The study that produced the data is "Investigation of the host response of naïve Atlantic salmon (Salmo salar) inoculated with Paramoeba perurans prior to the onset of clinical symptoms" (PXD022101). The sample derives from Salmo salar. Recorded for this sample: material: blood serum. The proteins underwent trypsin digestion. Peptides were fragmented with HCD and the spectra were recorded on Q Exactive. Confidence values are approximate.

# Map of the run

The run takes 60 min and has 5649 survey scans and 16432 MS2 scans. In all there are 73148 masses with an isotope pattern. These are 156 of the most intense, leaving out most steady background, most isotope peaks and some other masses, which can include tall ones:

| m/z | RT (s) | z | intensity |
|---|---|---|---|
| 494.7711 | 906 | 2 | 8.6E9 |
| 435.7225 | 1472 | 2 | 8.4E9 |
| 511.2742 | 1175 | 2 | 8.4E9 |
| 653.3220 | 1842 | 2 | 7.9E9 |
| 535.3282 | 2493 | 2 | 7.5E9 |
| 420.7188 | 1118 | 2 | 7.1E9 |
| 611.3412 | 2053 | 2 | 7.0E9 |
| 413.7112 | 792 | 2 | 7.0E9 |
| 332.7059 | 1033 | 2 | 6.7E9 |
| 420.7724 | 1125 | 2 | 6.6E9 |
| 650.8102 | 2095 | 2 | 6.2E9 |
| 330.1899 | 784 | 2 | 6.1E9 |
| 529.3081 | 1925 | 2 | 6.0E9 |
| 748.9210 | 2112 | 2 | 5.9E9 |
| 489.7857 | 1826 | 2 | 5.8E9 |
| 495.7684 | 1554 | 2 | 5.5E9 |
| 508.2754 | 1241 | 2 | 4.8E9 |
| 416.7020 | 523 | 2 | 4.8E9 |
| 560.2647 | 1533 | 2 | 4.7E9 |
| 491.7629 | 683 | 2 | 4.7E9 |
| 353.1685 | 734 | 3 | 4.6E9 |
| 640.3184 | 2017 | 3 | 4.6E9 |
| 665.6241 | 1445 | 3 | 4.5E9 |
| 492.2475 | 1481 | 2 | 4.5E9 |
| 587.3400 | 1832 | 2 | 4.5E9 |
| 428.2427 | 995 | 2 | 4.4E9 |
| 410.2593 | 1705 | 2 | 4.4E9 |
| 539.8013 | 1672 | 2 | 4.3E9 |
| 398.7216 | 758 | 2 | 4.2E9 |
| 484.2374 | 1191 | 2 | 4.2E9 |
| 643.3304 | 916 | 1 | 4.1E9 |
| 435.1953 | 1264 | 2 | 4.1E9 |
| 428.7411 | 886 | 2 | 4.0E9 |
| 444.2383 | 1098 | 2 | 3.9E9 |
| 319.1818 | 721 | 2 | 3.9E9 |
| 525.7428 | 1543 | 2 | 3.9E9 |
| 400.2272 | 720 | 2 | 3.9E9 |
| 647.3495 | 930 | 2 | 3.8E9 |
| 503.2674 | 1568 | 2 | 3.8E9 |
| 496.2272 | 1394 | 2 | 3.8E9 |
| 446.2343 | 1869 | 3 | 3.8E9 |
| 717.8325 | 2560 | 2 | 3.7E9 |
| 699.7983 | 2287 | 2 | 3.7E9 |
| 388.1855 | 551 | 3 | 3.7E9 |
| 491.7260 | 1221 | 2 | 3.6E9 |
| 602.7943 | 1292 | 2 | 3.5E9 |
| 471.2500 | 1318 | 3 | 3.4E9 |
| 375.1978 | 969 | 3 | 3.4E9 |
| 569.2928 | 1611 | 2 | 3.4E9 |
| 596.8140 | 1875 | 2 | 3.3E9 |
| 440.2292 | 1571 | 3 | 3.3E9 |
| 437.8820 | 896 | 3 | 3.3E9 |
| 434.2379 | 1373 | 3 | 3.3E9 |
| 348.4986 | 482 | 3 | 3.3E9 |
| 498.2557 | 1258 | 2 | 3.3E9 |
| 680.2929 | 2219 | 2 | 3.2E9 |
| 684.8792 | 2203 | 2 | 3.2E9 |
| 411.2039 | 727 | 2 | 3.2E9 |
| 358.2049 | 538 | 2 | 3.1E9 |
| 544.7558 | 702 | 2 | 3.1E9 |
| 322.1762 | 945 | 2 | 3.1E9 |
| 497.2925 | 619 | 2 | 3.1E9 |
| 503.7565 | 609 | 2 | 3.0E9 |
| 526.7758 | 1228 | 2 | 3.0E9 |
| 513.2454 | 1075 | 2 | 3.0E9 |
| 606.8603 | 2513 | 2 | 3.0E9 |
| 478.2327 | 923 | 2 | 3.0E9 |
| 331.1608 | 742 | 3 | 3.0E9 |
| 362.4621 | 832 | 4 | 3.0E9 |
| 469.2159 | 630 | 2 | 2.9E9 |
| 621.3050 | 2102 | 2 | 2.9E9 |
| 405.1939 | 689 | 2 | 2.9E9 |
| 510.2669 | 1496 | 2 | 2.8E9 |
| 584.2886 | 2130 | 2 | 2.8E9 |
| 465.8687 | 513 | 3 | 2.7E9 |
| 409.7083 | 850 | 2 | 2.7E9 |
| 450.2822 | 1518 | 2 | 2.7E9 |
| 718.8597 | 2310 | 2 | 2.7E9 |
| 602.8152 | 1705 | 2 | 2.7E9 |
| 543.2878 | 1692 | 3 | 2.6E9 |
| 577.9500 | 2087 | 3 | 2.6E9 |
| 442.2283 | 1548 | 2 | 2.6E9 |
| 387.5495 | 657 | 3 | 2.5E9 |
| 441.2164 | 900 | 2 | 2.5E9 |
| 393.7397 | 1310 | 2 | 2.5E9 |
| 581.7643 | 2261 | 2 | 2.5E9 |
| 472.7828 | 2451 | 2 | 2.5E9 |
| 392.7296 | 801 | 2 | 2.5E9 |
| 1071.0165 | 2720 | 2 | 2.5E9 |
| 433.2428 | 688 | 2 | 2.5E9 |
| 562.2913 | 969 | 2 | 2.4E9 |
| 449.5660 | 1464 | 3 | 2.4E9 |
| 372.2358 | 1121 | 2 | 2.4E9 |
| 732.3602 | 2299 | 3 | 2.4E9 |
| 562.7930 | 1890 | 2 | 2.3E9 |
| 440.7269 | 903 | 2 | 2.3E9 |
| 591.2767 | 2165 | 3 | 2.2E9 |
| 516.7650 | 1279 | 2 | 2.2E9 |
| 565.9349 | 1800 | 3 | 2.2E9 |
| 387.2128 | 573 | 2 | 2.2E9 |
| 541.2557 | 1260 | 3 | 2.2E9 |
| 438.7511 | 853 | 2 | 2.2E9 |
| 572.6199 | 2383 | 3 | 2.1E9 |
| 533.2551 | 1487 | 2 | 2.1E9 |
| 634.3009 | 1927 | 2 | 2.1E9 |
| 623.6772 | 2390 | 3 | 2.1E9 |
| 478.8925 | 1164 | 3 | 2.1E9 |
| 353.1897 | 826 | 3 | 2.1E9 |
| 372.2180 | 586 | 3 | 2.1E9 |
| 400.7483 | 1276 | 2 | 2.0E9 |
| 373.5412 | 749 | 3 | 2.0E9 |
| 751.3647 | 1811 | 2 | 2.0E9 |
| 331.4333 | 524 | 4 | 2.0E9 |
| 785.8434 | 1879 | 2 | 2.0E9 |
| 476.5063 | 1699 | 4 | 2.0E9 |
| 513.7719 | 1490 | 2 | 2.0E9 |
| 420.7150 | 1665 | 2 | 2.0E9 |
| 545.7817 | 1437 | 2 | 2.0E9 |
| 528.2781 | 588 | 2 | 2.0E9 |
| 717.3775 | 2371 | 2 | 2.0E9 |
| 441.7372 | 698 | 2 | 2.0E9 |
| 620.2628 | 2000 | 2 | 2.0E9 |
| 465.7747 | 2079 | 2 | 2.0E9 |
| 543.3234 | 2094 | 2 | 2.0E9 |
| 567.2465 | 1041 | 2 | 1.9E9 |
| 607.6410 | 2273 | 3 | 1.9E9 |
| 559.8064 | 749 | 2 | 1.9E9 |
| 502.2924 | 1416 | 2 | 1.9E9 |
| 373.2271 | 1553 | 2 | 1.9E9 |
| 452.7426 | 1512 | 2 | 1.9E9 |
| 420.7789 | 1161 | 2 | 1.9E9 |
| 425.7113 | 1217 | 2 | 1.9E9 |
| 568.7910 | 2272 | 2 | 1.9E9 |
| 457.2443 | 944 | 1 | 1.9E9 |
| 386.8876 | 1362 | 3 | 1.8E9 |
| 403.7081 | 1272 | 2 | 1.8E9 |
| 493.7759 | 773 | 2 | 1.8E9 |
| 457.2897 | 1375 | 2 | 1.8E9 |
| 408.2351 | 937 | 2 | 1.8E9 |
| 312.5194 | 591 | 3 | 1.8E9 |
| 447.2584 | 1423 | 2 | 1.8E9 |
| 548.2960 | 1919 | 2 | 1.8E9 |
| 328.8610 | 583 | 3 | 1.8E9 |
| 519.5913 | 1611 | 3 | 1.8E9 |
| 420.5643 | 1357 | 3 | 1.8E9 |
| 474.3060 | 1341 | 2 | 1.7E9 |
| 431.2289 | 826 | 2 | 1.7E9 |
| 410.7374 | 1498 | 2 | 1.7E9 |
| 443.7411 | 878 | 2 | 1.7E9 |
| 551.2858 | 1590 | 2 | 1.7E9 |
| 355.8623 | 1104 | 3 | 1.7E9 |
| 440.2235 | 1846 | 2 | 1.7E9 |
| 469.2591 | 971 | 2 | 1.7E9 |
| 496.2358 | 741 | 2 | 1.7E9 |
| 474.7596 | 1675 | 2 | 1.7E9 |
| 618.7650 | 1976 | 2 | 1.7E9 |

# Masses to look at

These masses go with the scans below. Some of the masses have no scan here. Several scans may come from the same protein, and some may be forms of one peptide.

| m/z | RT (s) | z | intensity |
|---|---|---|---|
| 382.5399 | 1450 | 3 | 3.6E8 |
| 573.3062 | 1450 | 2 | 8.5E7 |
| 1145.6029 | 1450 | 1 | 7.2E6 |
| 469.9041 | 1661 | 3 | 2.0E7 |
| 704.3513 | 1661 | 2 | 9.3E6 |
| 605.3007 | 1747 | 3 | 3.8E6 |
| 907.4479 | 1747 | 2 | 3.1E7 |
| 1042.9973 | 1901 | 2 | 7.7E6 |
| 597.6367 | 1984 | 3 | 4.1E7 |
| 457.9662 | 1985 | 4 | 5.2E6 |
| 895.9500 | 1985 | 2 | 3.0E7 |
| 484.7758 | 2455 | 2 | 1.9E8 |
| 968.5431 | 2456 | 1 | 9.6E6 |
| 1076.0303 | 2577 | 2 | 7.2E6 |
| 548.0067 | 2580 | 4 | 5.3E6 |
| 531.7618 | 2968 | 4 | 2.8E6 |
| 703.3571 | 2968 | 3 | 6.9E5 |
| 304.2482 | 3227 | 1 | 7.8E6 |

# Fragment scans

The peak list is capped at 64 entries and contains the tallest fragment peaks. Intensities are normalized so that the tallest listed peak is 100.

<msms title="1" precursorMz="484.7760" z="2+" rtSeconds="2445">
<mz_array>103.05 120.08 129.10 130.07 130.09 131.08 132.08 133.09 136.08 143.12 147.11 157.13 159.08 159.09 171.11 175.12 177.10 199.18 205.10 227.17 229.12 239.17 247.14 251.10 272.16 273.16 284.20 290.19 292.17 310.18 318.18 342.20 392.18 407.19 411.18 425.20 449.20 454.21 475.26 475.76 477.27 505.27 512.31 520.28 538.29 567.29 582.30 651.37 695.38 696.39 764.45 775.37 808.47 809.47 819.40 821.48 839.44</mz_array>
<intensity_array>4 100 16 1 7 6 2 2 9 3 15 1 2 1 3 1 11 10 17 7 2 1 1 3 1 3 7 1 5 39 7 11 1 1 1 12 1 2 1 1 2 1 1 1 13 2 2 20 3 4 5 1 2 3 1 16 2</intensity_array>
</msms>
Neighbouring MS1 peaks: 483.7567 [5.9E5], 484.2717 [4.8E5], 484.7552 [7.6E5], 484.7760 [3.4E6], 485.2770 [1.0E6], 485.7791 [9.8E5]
Matched peaks: {"Imm-F": 120.08, "y2": 310.18, "y5": 651.37, "b2": 205.10, "y7": 821.48, "y1-18": 129.10, "y1": 147.11, "y4": 538.29, "y3": 425.20, "int. LLD": 342.20, "a2": 177.10, "int. IL-28": 199.18, "Imm-Y": 136.08, "int. IL": 227.17, "y1-17": 130.09, "b3": 318.18, "int. GIL": 284.20, "y6": 764.45, "y2-18": 292.17, "int. GI-28": 143.12, "int. GI": 171.11, "int. LD": 229.12, "a3": 290.19, "int. LLDY": 505.27, "y3-18": 407.19, "int. LDY": 392.18, "y4-18": 520.28}
Sequence: FGILLDYK
P(correct): 99%
From: Leucine-rich repeat-containing protein DDB_G0290503 isoform X1 (LOC106569441, A0ABM3CUI0)

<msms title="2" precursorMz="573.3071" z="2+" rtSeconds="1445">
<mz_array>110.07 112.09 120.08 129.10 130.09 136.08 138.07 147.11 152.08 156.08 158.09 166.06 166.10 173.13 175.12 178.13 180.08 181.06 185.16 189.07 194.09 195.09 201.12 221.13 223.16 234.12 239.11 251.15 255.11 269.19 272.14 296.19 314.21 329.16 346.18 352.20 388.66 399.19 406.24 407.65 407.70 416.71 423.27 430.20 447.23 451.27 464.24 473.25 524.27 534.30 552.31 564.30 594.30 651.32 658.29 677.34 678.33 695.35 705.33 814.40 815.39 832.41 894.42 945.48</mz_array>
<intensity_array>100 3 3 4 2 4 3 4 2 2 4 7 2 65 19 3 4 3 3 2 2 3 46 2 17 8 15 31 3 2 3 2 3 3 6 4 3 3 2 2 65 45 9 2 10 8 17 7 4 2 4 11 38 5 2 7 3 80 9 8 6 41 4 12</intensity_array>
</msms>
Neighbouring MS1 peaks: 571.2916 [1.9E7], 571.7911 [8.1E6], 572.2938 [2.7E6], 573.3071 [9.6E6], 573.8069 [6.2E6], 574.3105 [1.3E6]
Matched peaks: {"Imm-H": 110.07, "y6": 695.35, "y7-18(2+)": 407.70, "a2": 173.13, "b2": 201.12, "y7(2+)": 416.71, "y7": 832.41, "y5": 594.30, "int. LH": 251.15, "y1": 175.12, "int. LH-28": 223.16, "y8-18(2+)": 464.24, "int. HT": 239.11, "y8": 945.48, "p-18(2+)": 564.30, "y4": 447.23, "a4": 423.27, "y7-18": 814.40, "b4": 451.27, "y8(2+)": 473.25, "y6-18": 677.34, "y3": 346.18, "int. LHT": 352.20, "b5": 552.31, "y1-17": 158.09, "Imm-R-17": 112.09, "b3": 314.21, "y2-17": 272.14, "y6-17": 678.33, "y3-17": 329.16, "Imm-F": 120.08, "b3-18": 296.19, "y4-17": 430.20, "b5-18": 534.30}
Sequence: SLLHTFTGNR
P(correct): 99%
From: Leucine-rich repeat-containing protein DDB_G0290503 isoform X1 (LOC106569441, A0ABM3CUI0)

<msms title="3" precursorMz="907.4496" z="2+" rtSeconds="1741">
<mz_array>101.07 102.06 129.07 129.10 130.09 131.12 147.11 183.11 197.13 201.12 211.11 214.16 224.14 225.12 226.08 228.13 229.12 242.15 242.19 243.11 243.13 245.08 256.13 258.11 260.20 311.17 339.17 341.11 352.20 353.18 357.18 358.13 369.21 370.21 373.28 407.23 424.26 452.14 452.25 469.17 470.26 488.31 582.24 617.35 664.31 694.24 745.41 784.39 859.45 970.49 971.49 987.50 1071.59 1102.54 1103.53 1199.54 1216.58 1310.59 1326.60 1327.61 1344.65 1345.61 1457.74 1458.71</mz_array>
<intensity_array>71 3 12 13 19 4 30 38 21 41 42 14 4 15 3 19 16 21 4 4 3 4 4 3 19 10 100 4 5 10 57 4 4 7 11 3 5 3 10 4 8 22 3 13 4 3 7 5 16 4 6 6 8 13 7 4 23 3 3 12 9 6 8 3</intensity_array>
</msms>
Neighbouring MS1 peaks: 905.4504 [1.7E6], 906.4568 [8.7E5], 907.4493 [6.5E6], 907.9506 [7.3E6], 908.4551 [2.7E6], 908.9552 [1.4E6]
Matched peaks: {"b3-18": 339.17, "Imm-Q": 101.07, "b3": 357.18, "b2-18": 211.11, "a2": 201.12, "y1": 147.11, "y10": 1216.58, "y4": 488.31, "int. QL": 242.15, "y2": 260.20, "y1-17": 130.09, "int. VQ": 228.13, "b2": 229.12, "y7": 859.45, "int. QL-28": 214.16, "y1-18": 129.10, "y5": 617.35, "y9": 1102.54, "y11-17": 1327.61, "y3": 373.28, "b4-18": 452.25, "y11": 1344.65, "y12": 1457.74, "b4": 470.26, "int. QLQ": 370.21, "y6": 745.41, "y8": 987.50, "y13-18(2+)": 784.39, "y8-17": 970.49, "y11-17(2+)": 664.31, "int. ED": 245.08, "int. QND": 358.13, "y2-18": 242.19, "int. QN": 243.11, "a1": 102.06, "b11": 1326.60, "int. QE": 258.11}
Sequence: EVQLQNDQNQEDLLK
P(correct): 99%
From: Leucine-rich repeat-containing protein DDB_G0290503 isoform X1 (LOC106569441, A0ABM3CUI0)

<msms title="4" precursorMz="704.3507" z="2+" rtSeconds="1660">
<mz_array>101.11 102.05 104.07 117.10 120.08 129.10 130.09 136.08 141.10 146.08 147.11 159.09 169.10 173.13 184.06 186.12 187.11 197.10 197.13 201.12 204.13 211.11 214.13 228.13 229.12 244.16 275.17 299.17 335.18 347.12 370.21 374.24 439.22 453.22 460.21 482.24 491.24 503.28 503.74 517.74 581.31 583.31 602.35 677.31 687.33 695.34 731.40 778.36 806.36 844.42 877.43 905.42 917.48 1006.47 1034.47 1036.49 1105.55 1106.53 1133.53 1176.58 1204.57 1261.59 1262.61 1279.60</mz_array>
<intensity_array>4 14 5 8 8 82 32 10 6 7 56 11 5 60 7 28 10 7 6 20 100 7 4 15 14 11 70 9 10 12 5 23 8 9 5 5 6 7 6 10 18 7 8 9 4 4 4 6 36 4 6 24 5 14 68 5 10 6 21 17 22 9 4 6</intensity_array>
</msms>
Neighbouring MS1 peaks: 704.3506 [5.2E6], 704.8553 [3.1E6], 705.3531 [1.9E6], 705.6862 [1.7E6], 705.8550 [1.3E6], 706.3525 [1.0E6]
Matched peaks: {"y2": 204.13, "y1-18": 129.10, "y3": 275.17, "b8": 1034.47, "y1": 147.11, "b6": 806.36, "y1-17": 130.09, "y2-18": 186.12, "b7": 905.42, "y4": 374.24, "b10": 1204.57, "b9": 1133.53, "int. EV-28": 201.12, "y10-18": 1176.58, "int. VAG": 228.13, "a8": 1006.47, "Imm-E": 102.05, "int. EV": 229.12, "Imm-W": 159.09, "b8(2+)": 517.74, "a9": 1105.55, "y2-17": 187.11, "Imm-Y": 136.08, "b11": 1261.59, "b7(2+)": 453.22, "b5": 677.31, "y6": 602.35, "b2-17": 197.10, "y5": 503.28, "int. EV-18": 211.11, "a6": 778.36, "b4": 491.24, "a7": 877.43, "y8": 917.48, "p-18(2+)": 695.34, "b2": 214.13, "y7": 731.40, "Imm-K": 101.11}
Sequence: GRNYWEVEVAGK
P(correct): 99%
From: Leucine-rich repeat-containing protein DDB_G0290503 isoform X1 (LOC106569441, A0ABM3CUI0)

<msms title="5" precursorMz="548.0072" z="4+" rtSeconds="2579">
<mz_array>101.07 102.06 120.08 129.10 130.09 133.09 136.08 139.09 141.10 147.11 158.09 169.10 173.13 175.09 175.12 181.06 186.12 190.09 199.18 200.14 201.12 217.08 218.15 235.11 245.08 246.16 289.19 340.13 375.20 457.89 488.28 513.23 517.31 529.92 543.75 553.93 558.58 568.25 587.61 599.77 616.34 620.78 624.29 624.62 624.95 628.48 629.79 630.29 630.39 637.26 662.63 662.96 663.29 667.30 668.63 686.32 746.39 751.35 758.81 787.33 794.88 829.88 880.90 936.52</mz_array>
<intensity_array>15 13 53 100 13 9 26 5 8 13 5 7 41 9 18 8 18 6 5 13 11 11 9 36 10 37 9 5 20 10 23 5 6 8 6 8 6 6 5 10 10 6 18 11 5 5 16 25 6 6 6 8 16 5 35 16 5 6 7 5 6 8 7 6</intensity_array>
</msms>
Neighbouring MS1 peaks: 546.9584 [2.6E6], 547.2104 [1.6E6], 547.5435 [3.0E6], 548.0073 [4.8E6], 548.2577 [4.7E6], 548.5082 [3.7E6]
Matched peaks: {"y2": 246.16, "Imm-Y": 136.08, "y10(2+)+i": 630.29, "y4": 488.28, "y3": 375.20, "y1": 175.12, "b2": 186.12, "y10(2+)": 629.79, "y11(2+)": 686.32, "Imm-Q": 101.07, "Imm-E": 102.06, "y5": 616.34, "y14(2+)": 829.88, "b2-17": 169.10, "y10-18(2+)": 620.78, "p-17(4+)": 543.75, "b14(2+)": 787.33, "y1-17": 158.09, "b5-18": 513.23}
Sequence: GKDETASEIYALQEQLEAR plus a potassium ion in place of a proton (+37.956 Da), site not determined
P(correct): 90%
From: Leucine-rich repeat-containing protein DDB_G0290503 isoform X1 (LOC106569441, A0ABM3CUI0)

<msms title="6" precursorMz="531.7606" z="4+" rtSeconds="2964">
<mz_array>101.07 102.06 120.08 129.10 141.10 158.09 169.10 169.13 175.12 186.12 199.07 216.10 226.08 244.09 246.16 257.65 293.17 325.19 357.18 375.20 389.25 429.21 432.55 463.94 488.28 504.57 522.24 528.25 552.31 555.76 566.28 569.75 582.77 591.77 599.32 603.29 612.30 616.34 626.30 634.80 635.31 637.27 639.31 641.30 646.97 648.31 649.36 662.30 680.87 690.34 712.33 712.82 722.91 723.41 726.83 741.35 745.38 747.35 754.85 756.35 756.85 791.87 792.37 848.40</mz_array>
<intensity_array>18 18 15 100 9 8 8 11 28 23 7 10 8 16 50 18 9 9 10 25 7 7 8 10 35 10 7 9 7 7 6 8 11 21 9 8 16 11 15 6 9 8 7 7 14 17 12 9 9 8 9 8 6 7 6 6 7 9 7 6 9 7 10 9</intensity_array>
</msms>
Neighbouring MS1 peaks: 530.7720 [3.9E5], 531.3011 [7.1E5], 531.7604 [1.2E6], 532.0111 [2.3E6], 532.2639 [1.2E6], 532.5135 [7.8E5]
Matched peaks: -
Sequence: unassigned

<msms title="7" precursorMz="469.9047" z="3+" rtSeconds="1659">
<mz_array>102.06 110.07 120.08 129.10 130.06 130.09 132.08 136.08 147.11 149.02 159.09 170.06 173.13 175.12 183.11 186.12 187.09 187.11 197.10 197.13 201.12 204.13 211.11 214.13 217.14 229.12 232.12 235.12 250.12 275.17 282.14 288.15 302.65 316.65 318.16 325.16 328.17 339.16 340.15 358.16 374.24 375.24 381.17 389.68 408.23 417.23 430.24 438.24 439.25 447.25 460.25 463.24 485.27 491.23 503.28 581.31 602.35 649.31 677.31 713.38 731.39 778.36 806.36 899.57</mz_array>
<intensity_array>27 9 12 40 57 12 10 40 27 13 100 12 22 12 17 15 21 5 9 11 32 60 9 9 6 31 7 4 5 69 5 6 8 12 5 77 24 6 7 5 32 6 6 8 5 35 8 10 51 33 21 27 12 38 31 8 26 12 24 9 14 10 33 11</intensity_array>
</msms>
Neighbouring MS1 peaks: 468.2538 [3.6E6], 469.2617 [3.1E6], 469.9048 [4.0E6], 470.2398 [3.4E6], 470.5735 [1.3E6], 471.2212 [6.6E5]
Same neutral mass as scan 4, at another charge and at about the same time. Shared peaks include that scan's b6, y1, y2, y3, y4, y5, y6 and y7.
Matched peaks: {"Imm-W": 159.09, "y3": 275.17, "y2": 204.13, "Imm-Y": 136.08, "y1-18": 129.10, "b4": 491.23, "b6": 806.36, "int. EV-28": 201.12, "y4": 374.24, "y5": 503.28, "int. EV": 229.12, "Imm-E": 102.06, "a4": 463.24, "y1": 147.11, "y6": 602.35, "b3": 328.17, "y2-18": 186.12, "y7": 731.39, "y5-18": 485.27, "y1-17": 130.09, "a6": 778.36, "b2-17": 197.10, "int. EV-18": 211.11, "y7-18": 713.38, "b2": 214.13, "int. EVE-18": 340.15, "b5(2+)": 339.16, "int. EVE": 358.16, "y2-17": 187.11}
Sequence: GRNYWEVEVAGK
P(correct): 99%
From: Leucine-rich repeat-containing protein DDB_G0290503 isoform X1 (LOC106569441, A0ABM3CUI0)

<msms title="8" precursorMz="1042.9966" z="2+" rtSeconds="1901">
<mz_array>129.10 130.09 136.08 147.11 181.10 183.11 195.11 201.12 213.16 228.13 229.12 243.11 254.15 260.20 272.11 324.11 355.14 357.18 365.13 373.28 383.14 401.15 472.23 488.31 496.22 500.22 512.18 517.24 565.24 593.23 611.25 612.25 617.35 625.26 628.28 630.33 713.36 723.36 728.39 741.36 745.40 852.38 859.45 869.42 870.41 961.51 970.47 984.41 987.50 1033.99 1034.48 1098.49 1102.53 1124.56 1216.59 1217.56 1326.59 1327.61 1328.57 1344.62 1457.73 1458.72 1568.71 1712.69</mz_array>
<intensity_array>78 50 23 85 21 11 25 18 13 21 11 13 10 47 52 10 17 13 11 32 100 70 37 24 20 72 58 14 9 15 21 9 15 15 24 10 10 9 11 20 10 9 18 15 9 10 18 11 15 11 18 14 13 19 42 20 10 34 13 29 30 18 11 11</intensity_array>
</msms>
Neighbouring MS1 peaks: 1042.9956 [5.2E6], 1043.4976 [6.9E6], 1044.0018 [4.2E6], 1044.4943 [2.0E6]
Against scan 3, this peptide measures about 271.09 Da heavier. The peaks in common include scan 3's y5, y6, y7, y8, y9, y10, y11 and y12. Moved by the same mass: scan 3's b2 to 500.22 (b4 here), b3 to 628.28 (b5 here), b4 to 741.36 (b6 here).
Matched peaks: {"b3-18": 383.14, "y1": 147.11, "y1-18": 129.10, "b4": 500.22, "b3": 401.15, "b2": 272.11, "y1-17": 130.09, "y2": 260.20, "y10": 1216.59, "y11-17": 1327.61, "y3": 373.28, "y12": 1457.73, "y11": 1344.62, "b5": 628.28, "y4": 488.31, "int. VQ": 228.13, "b5-17": 611.25, "b6": 741.36, "int. EV-28": 201.12, "p-17(2+)": 1034.48, "y8-17": 970.47, "y7": 859.45, "y5": 617.35, "b7": 869.42, "y8": 987.50, "b9": 1098.49, "y9": 1102.53, "int. EVQ": 357.18, "int. QN": 243.11, "b14": 1712.69, "int. EV": 229.12, "p-18(2+)": 1033.99, "y6-17": 728.39, "y6": 745.40, "a6": 713.36, "b7-17": 852.38, "b6-18": 723.36}
Sequence: C(+39.99)KEVQLQNDQNQEDLLK
P(correct): 75%
From: Leucine-rich repeat-containing protein DDB_G0290503 isoform X1 (LOC106569441, A0ABM3CUI0), if the peptide is right

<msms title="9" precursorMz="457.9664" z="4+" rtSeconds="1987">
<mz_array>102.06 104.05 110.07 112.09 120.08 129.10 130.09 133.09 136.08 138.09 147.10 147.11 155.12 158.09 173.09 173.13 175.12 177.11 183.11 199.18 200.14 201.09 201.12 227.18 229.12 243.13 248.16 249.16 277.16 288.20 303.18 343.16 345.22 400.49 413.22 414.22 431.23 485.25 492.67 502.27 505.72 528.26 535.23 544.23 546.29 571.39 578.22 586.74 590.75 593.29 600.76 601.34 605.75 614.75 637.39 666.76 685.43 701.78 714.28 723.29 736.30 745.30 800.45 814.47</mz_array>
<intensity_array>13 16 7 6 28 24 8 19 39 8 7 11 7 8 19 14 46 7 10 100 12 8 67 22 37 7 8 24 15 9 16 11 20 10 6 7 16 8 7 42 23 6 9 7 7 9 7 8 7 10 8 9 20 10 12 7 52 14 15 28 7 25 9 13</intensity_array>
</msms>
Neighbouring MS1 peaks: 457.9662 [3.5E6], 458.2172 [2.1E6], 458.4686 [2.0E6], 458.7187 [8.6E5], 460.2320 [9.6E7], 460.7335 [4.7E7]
Matched peaks: {"a2": 199.18, "y1": 175.12, "y4": 502.27, "y13(2+)": 745.30, "b2": 227.18, "Imm-M": 104.05, "y2": 303.18, "y3": 431.23, "y12(2+)": 701.78, "Imm-E": 102.06, "y5": 601.34, "y9-18(2+)": 535.23, "y1-17": 158.09, "y4-17": 485.25, "y9(2+)": 544.23, "y13-18(2+)": 736.30, "y4-17(2+)": 243.13, "Imm-R-17": 112.09, "y3-18": 413.22}
Sequence: IILSADETEMSVAQQR + a calcium ion in place of two protons (+37.947 Da) (site open)
P(correct): 90%
From: Leucine-rich repeat-containing protein DDB_G0290503 isoform X1 (LOC106569441, A0ABM3CUI0)

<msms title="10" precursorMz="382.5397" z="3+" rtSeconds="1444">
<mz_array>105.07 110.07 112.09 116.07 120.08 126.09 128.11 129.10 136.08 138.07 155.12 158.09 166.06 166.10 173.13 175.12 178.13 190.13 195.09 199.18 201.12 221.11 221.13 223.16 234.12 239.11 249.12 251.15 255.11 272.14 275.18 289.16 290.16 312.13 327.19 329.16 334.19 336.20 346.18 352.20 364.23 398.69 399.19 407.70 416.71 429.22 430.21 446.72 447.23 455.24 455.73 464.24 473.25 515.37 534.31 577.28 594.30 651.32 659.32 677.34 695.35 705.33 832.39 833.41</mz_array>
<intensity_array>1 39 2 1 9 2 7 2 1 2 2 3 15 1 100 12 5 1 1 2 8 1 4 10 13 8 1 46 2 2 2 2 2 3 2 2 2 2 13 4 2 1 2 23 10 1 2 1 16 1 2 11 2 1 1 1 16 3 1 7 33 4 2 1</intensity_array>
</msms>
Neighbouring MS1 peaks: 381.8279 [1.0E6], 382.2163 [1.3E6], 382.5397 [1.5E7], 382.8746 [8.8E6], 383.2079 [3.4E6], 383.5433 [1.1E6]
The same neutral mass as scan 2, at another charge and at about the same time. Recurring here: that scan's b2, y1, y3, y4, y5, y6, y7(2+) and y8(2+).
Matched peaks: {"a2": 173.13, "int. LH": 251.15, "Imm-H": 110.07, "y6": 695.35, "y7-18(2+)": 407.70, "y5": 594.30, "y4": 447.23, "y3": 346.18, "y1": 175.12, "y8-18(2+)": 464.24, "y7(2+)": 416.71, "int. LH-28": 223.16, "Imm-F": 120.08, "int. HT": 239.11, "b2": 201.12, "y6-18": 677.34, "int. TF-28": 221.13, "int. LHT": 352.20, "y1-17": 158.09, "y8(2+)": 473.25, "int. LLH": 364.23, "y3-17": 329.16, "y4-17": 430.21, "y2": 289.16, "Imm-R-17": 112.09, "y2-17": 272.14, "int. LHT-18": 334.19, "b5-18": 534.31, "int. TF": 249.12, "y5-17": 577.28, "y4-18": 429.22}
Sequence: SLLHTFTGNR
P(correct): 99%
From: Leucine-rich repeat-containing protein DDB_G0290503 isoform X1 (LOC106569441, A0ABM3CUI0)

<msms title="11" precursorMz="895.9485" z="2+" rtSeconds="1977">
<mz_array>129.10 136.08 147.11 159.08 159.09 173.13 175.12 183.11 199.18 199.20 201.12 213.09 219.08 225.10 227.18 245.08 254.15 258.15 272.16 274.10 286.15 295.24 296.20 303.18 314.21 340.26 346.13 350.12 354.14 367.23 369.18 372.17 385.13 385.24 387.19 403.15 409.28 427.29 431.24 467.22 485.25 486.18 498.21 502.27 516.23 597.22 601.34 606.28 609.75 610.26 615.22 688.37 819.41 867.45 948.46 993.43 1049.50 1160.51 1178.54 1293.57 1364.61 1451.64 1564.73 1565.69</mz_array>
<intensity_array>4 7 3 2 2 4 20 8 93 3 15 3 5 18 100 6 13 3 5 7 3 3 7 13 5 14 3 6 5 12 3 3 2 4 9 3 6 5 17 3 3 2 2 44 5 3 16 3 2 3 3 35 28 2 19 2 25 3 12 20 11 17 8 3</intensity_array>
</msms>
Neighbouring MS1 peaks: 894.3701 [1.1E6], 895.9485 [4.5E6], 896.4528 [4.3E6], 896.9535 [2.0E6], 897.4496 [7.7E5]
Relative to scan 9, the neutral mass is about 37.95 Da lighter. Shared peaks include scan 9's b2, y1, y2, y3, y4 and y5.
Matched peaks: {"b2": 227.18, "a2": 199.18, "y4": 502.27, "y6": 688.37, "y7": 819.41, "y9": 1049.50, "y11": 1293.57, "y1": 175.12, "y8": 948.46, "y13": 1451.64, "y3": 431.24, "y5": 601.34, "int. LS": 201.12, "b3": 340.26, "int. LSA-18": 254.15, "y2": 303.18, "y10": 1178.54, "y12": 1364.61, "int. LSAD": 387.19, "int. LS-18": 183.11, "y14": 1564.73, "int. SAD": 274.10, "int. ILS-18": 296.20, "int. DE": 245.08, "b4-18": 409.28, "b4": 427.29, "int. MS": 219.08, "int. ILS": 314.21, "int. LSA": 272.16, "int. ILSA": 385.24, "int. LS-28": 173.13, "int. SADE": 403.15, "y2-17": 286.15, "int. DET": 346.13, "y4-17": 485.25, "int. SVA": 258.15, "int. SA": 159.08}
Sequence: IILSADETEMSVAQQR
P(correct): 99%
From: Leucine-rich repeat-containing protein DDB_G0290503 isoform X1 (LOC106569441, A0ABM3CUI0)

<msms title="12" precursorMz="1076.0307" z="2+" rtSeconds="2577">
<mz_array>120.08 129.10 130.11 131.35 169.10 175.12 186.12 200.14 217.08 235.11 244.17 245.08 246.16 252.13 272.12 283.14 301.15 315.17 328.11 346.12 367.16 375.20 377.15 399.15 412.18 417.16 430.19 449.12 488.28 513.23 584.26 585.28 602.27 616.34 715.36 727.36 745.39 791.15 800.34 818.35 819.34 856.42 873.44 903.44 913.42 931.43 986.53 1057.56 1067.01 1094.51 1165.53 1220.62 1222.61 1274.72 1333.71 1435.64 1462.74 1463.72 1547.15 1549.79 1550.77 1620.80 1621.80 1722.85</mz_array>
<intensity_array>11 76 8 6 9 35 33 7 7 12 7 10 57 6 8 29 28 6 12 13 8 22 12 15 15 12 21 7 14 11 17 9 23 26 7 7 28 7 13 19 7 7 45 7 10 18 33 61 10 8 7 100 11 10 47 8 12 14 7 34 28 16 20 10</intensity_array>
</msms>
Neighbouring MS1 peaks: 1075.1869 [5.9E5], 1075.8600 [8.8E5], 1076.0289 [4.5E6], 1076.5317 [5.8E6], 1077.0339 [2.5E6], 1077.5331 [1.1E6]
Relative to scan 5, this peptide measures about 37.95 Da lighter. Shared peaks include that scan's b2, y1, y2, y3, y4 and y5.
Matched peaks: {"y10": 1220.62, "y9": 1057.56, "y2": 246.16, "y11": 1333.71, "y7": 873.44, "y1": 175.12, "y13": 1549.79, "y8": 986.53, "b2": 186.12, "b3-18": 283.14, "y6": 745.39, "b3": 301.15, "y5": 616.34, "b6": 602.27, "y3": 375.20, "b4": 430.19, "y14+i": 1621.80, "b8": 818.35, "b9": 931.43, "b6-18": 584.26, "y14": 1620.80, "b4-18": 412.18, "y4": 488.28, "int. DET": 346.12, "b8-18": 800.34, "int. DETA": 417.16, "int. DET-18": 328.11, "y12": 1462.74, "int. YA": 235.11, "b5-18": 513.23, "b9-18": 913.42, "p-18(2+)": 1067.01, "int. DE": 245.08, "b2-17": 169.10, "b10": 1094.51, "int. SE": 217.08, "b11": 1165.53, "a9": 903.44, "y7-17": 856.42}
Sequence: GKDETASEIYALQEQLEAR
P(correct): 99%
From: Leucine-rich repeat-containing protein DDB_G0290503 isoform X1 (LOC106569441, A0ABM3CUI0)

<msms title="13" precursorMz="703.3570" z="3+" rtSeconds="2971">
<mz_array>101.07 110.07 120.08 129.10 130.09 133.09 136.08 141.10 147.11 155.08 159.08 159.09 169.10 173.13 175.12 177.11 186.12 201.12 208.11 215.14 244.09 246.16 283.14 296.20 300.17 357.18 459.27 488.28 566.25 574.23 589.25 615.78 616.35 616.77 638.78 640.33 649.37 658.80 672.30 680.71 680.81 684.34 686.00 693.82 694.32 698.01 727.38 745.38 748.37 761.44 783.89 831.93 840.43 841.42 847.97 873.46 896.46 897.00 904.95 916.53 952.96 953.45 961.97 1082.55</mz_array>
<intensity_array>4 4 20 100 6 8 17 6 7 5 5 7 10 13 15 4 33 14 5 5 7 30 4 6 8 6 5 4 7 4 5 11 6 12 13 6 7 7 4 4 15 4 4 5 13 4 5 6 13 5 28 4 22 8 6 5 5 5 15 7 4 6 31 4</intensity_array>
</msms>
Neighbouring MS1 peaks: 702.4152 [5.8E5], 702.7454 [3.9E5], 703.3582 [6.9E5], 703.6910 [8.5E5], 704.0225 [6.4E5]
Matched peaks: {"b2": 186.12, "y17(2+)": 961.97, "y2": 246.16, "y14(2+)": 783.89, "y15(2+)": 840.43, "y1": 175.12, "y16(2+)": 904.95, "y13(2+)": 748.37, "b2-17": 169.10, "b3": 300.17, "y6": 745.38, "y17-17(2+)": 953.45, "int. NEI": 357.18, "y5": 616.35, "y7": 873.46, "y6-18": 727.38, "Imm-Q": 101.07, "y17-18(2+)": 952.96, "y4": 488.28, "b3-17": 283.14, "y15-17(2+)": 831.93}
Sequence: GKNEIASEISALQEQLEAR with a sodium ion in place of a proton (+21.982 Da); the site is not settled
P(correct): 90%
From: Leucine-rich repeat-containing protein DDB_G0290503 isoform X1 (LOC106569441, A0ABM3CUI0)

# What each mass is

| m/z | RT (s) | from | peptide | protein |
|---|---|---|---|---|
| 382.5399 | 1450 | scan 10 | SLLHTFTGNR | Leucine-rich repeat-containing protein DDB_G0290503 isoform X1 (A0ABM3CUI0) |
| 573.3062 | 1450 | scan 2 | SLLHTFTGNR | Leucine-rich repeat-containing protein DDB_G0290503 isoform X1 (A0ABM3CUI0) |
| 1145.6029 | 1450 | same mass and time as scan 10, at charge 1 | SLLHTFTGNR | Leucine-rich repeat-containing protein DDB_G0290503 isoform X1 (A0ABM3CUI0) |
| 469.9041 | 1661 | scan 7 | GRNYWEVEVAGK | Leucine-rich repeat-containing protein DDB_G0290503 isoform X1 (A0ABM3CUI0) |
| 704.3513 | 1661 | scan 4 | GRNYWEVEVAGK | Leucine-rich repeat-containing protein DDB_G0290503 isoform X1 (A0ABM3CUI0) |
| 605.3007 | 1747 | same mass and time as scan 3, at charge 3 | EVQLQNDQNQEDLLK | Leucine-rich repeat-containing protein DDB_G0290503 isoform X1 (A0ABM3CUI0) |
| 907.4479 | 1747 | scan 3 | EVQLQNDQNQEDLLK | Leucine-rich repeat-containing protein DDB_G0290503 isoform X1 (A0ABM3CUI0) |
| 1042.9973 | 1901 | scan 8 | C(+39.99)KEVQLQNDQNQEDLLK (uncertain) | Leucine-rich repeat-containing protein DDB_G0290503 isoform X1 (A0ABM3CUI0), if the peptide is right |
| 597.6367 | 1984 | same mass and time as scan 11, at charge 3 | IILSADETEMSVAQQR | Leucine-rich repeat-containing protein DDB_G0290503 isoform X1 (A0ABM3CUI0) |
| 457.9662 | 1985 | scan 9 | IILSADETEMSVAQQR plus a calcium ion in place of two protons (+37.947 Da), site not determined | Leucine-rich repeat-containing protein DDB_G0290503 isoform X1 (A0ABM3CUI0) |
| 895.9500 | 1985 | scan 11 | IILSADETEMSVAQQR | Leucine-rich repeat-containing protein DDB_G0290503 isoform X1 (A0ABM3CUI0) |
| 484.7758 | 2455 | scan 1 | FGILLDYK | Leucine-rich repeat-containing protein DDB_G0290503 isoform X1 (A0ABM3CUI0) |
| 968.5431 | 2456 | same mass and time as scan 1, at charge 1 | FGILLDYK | Leucine-rich repeat-containing protein DDB_G0290503 isoform X1 (A0ABM3CUI0) |
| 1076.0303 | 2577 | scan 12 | GKDETASEIYALQEQLEAR | Leucine-rich repeat-containing protein DDB_G0290503 isoform X1 (A0ABM3CUI0) |
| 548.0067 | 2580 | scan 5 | GKDETASEIYALQEQLEAR, carrying a potassium ion in place of a proton (+37.956 Da) at an undetermined site | Leucine-rich repeat-containing protein DDB_G0290503 isoform X1 (A0ABM3CUI0) |
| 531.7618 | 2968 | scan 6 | unknown | - |
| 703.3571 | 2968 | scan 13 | GKNEIASEISALQEQLEAR + a sodium ion in place of a proton (+21.982 Da) (site open) | Leucine-rich repeat-containing protein DDB_G0290503 isoform X1 (A0ABM3CUI0) |
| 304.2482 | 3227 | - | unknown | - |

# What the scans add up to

- Scans 1, 2, 3, 4, 5, 7, 9, 10, 11, 12 and 13: 7 peptides of Leucine-rich repeat-containing protein DDB_G0290503 isoform X1 (LOC106569441, A0ABM3CUI0). These scans cover residues 1049-1067, 1370-1388, 2064-2078, 2152-2167, 2192-2203, 2259-2266 and 2279-2288 of its 2322 residues. Scan 8 may belong here too.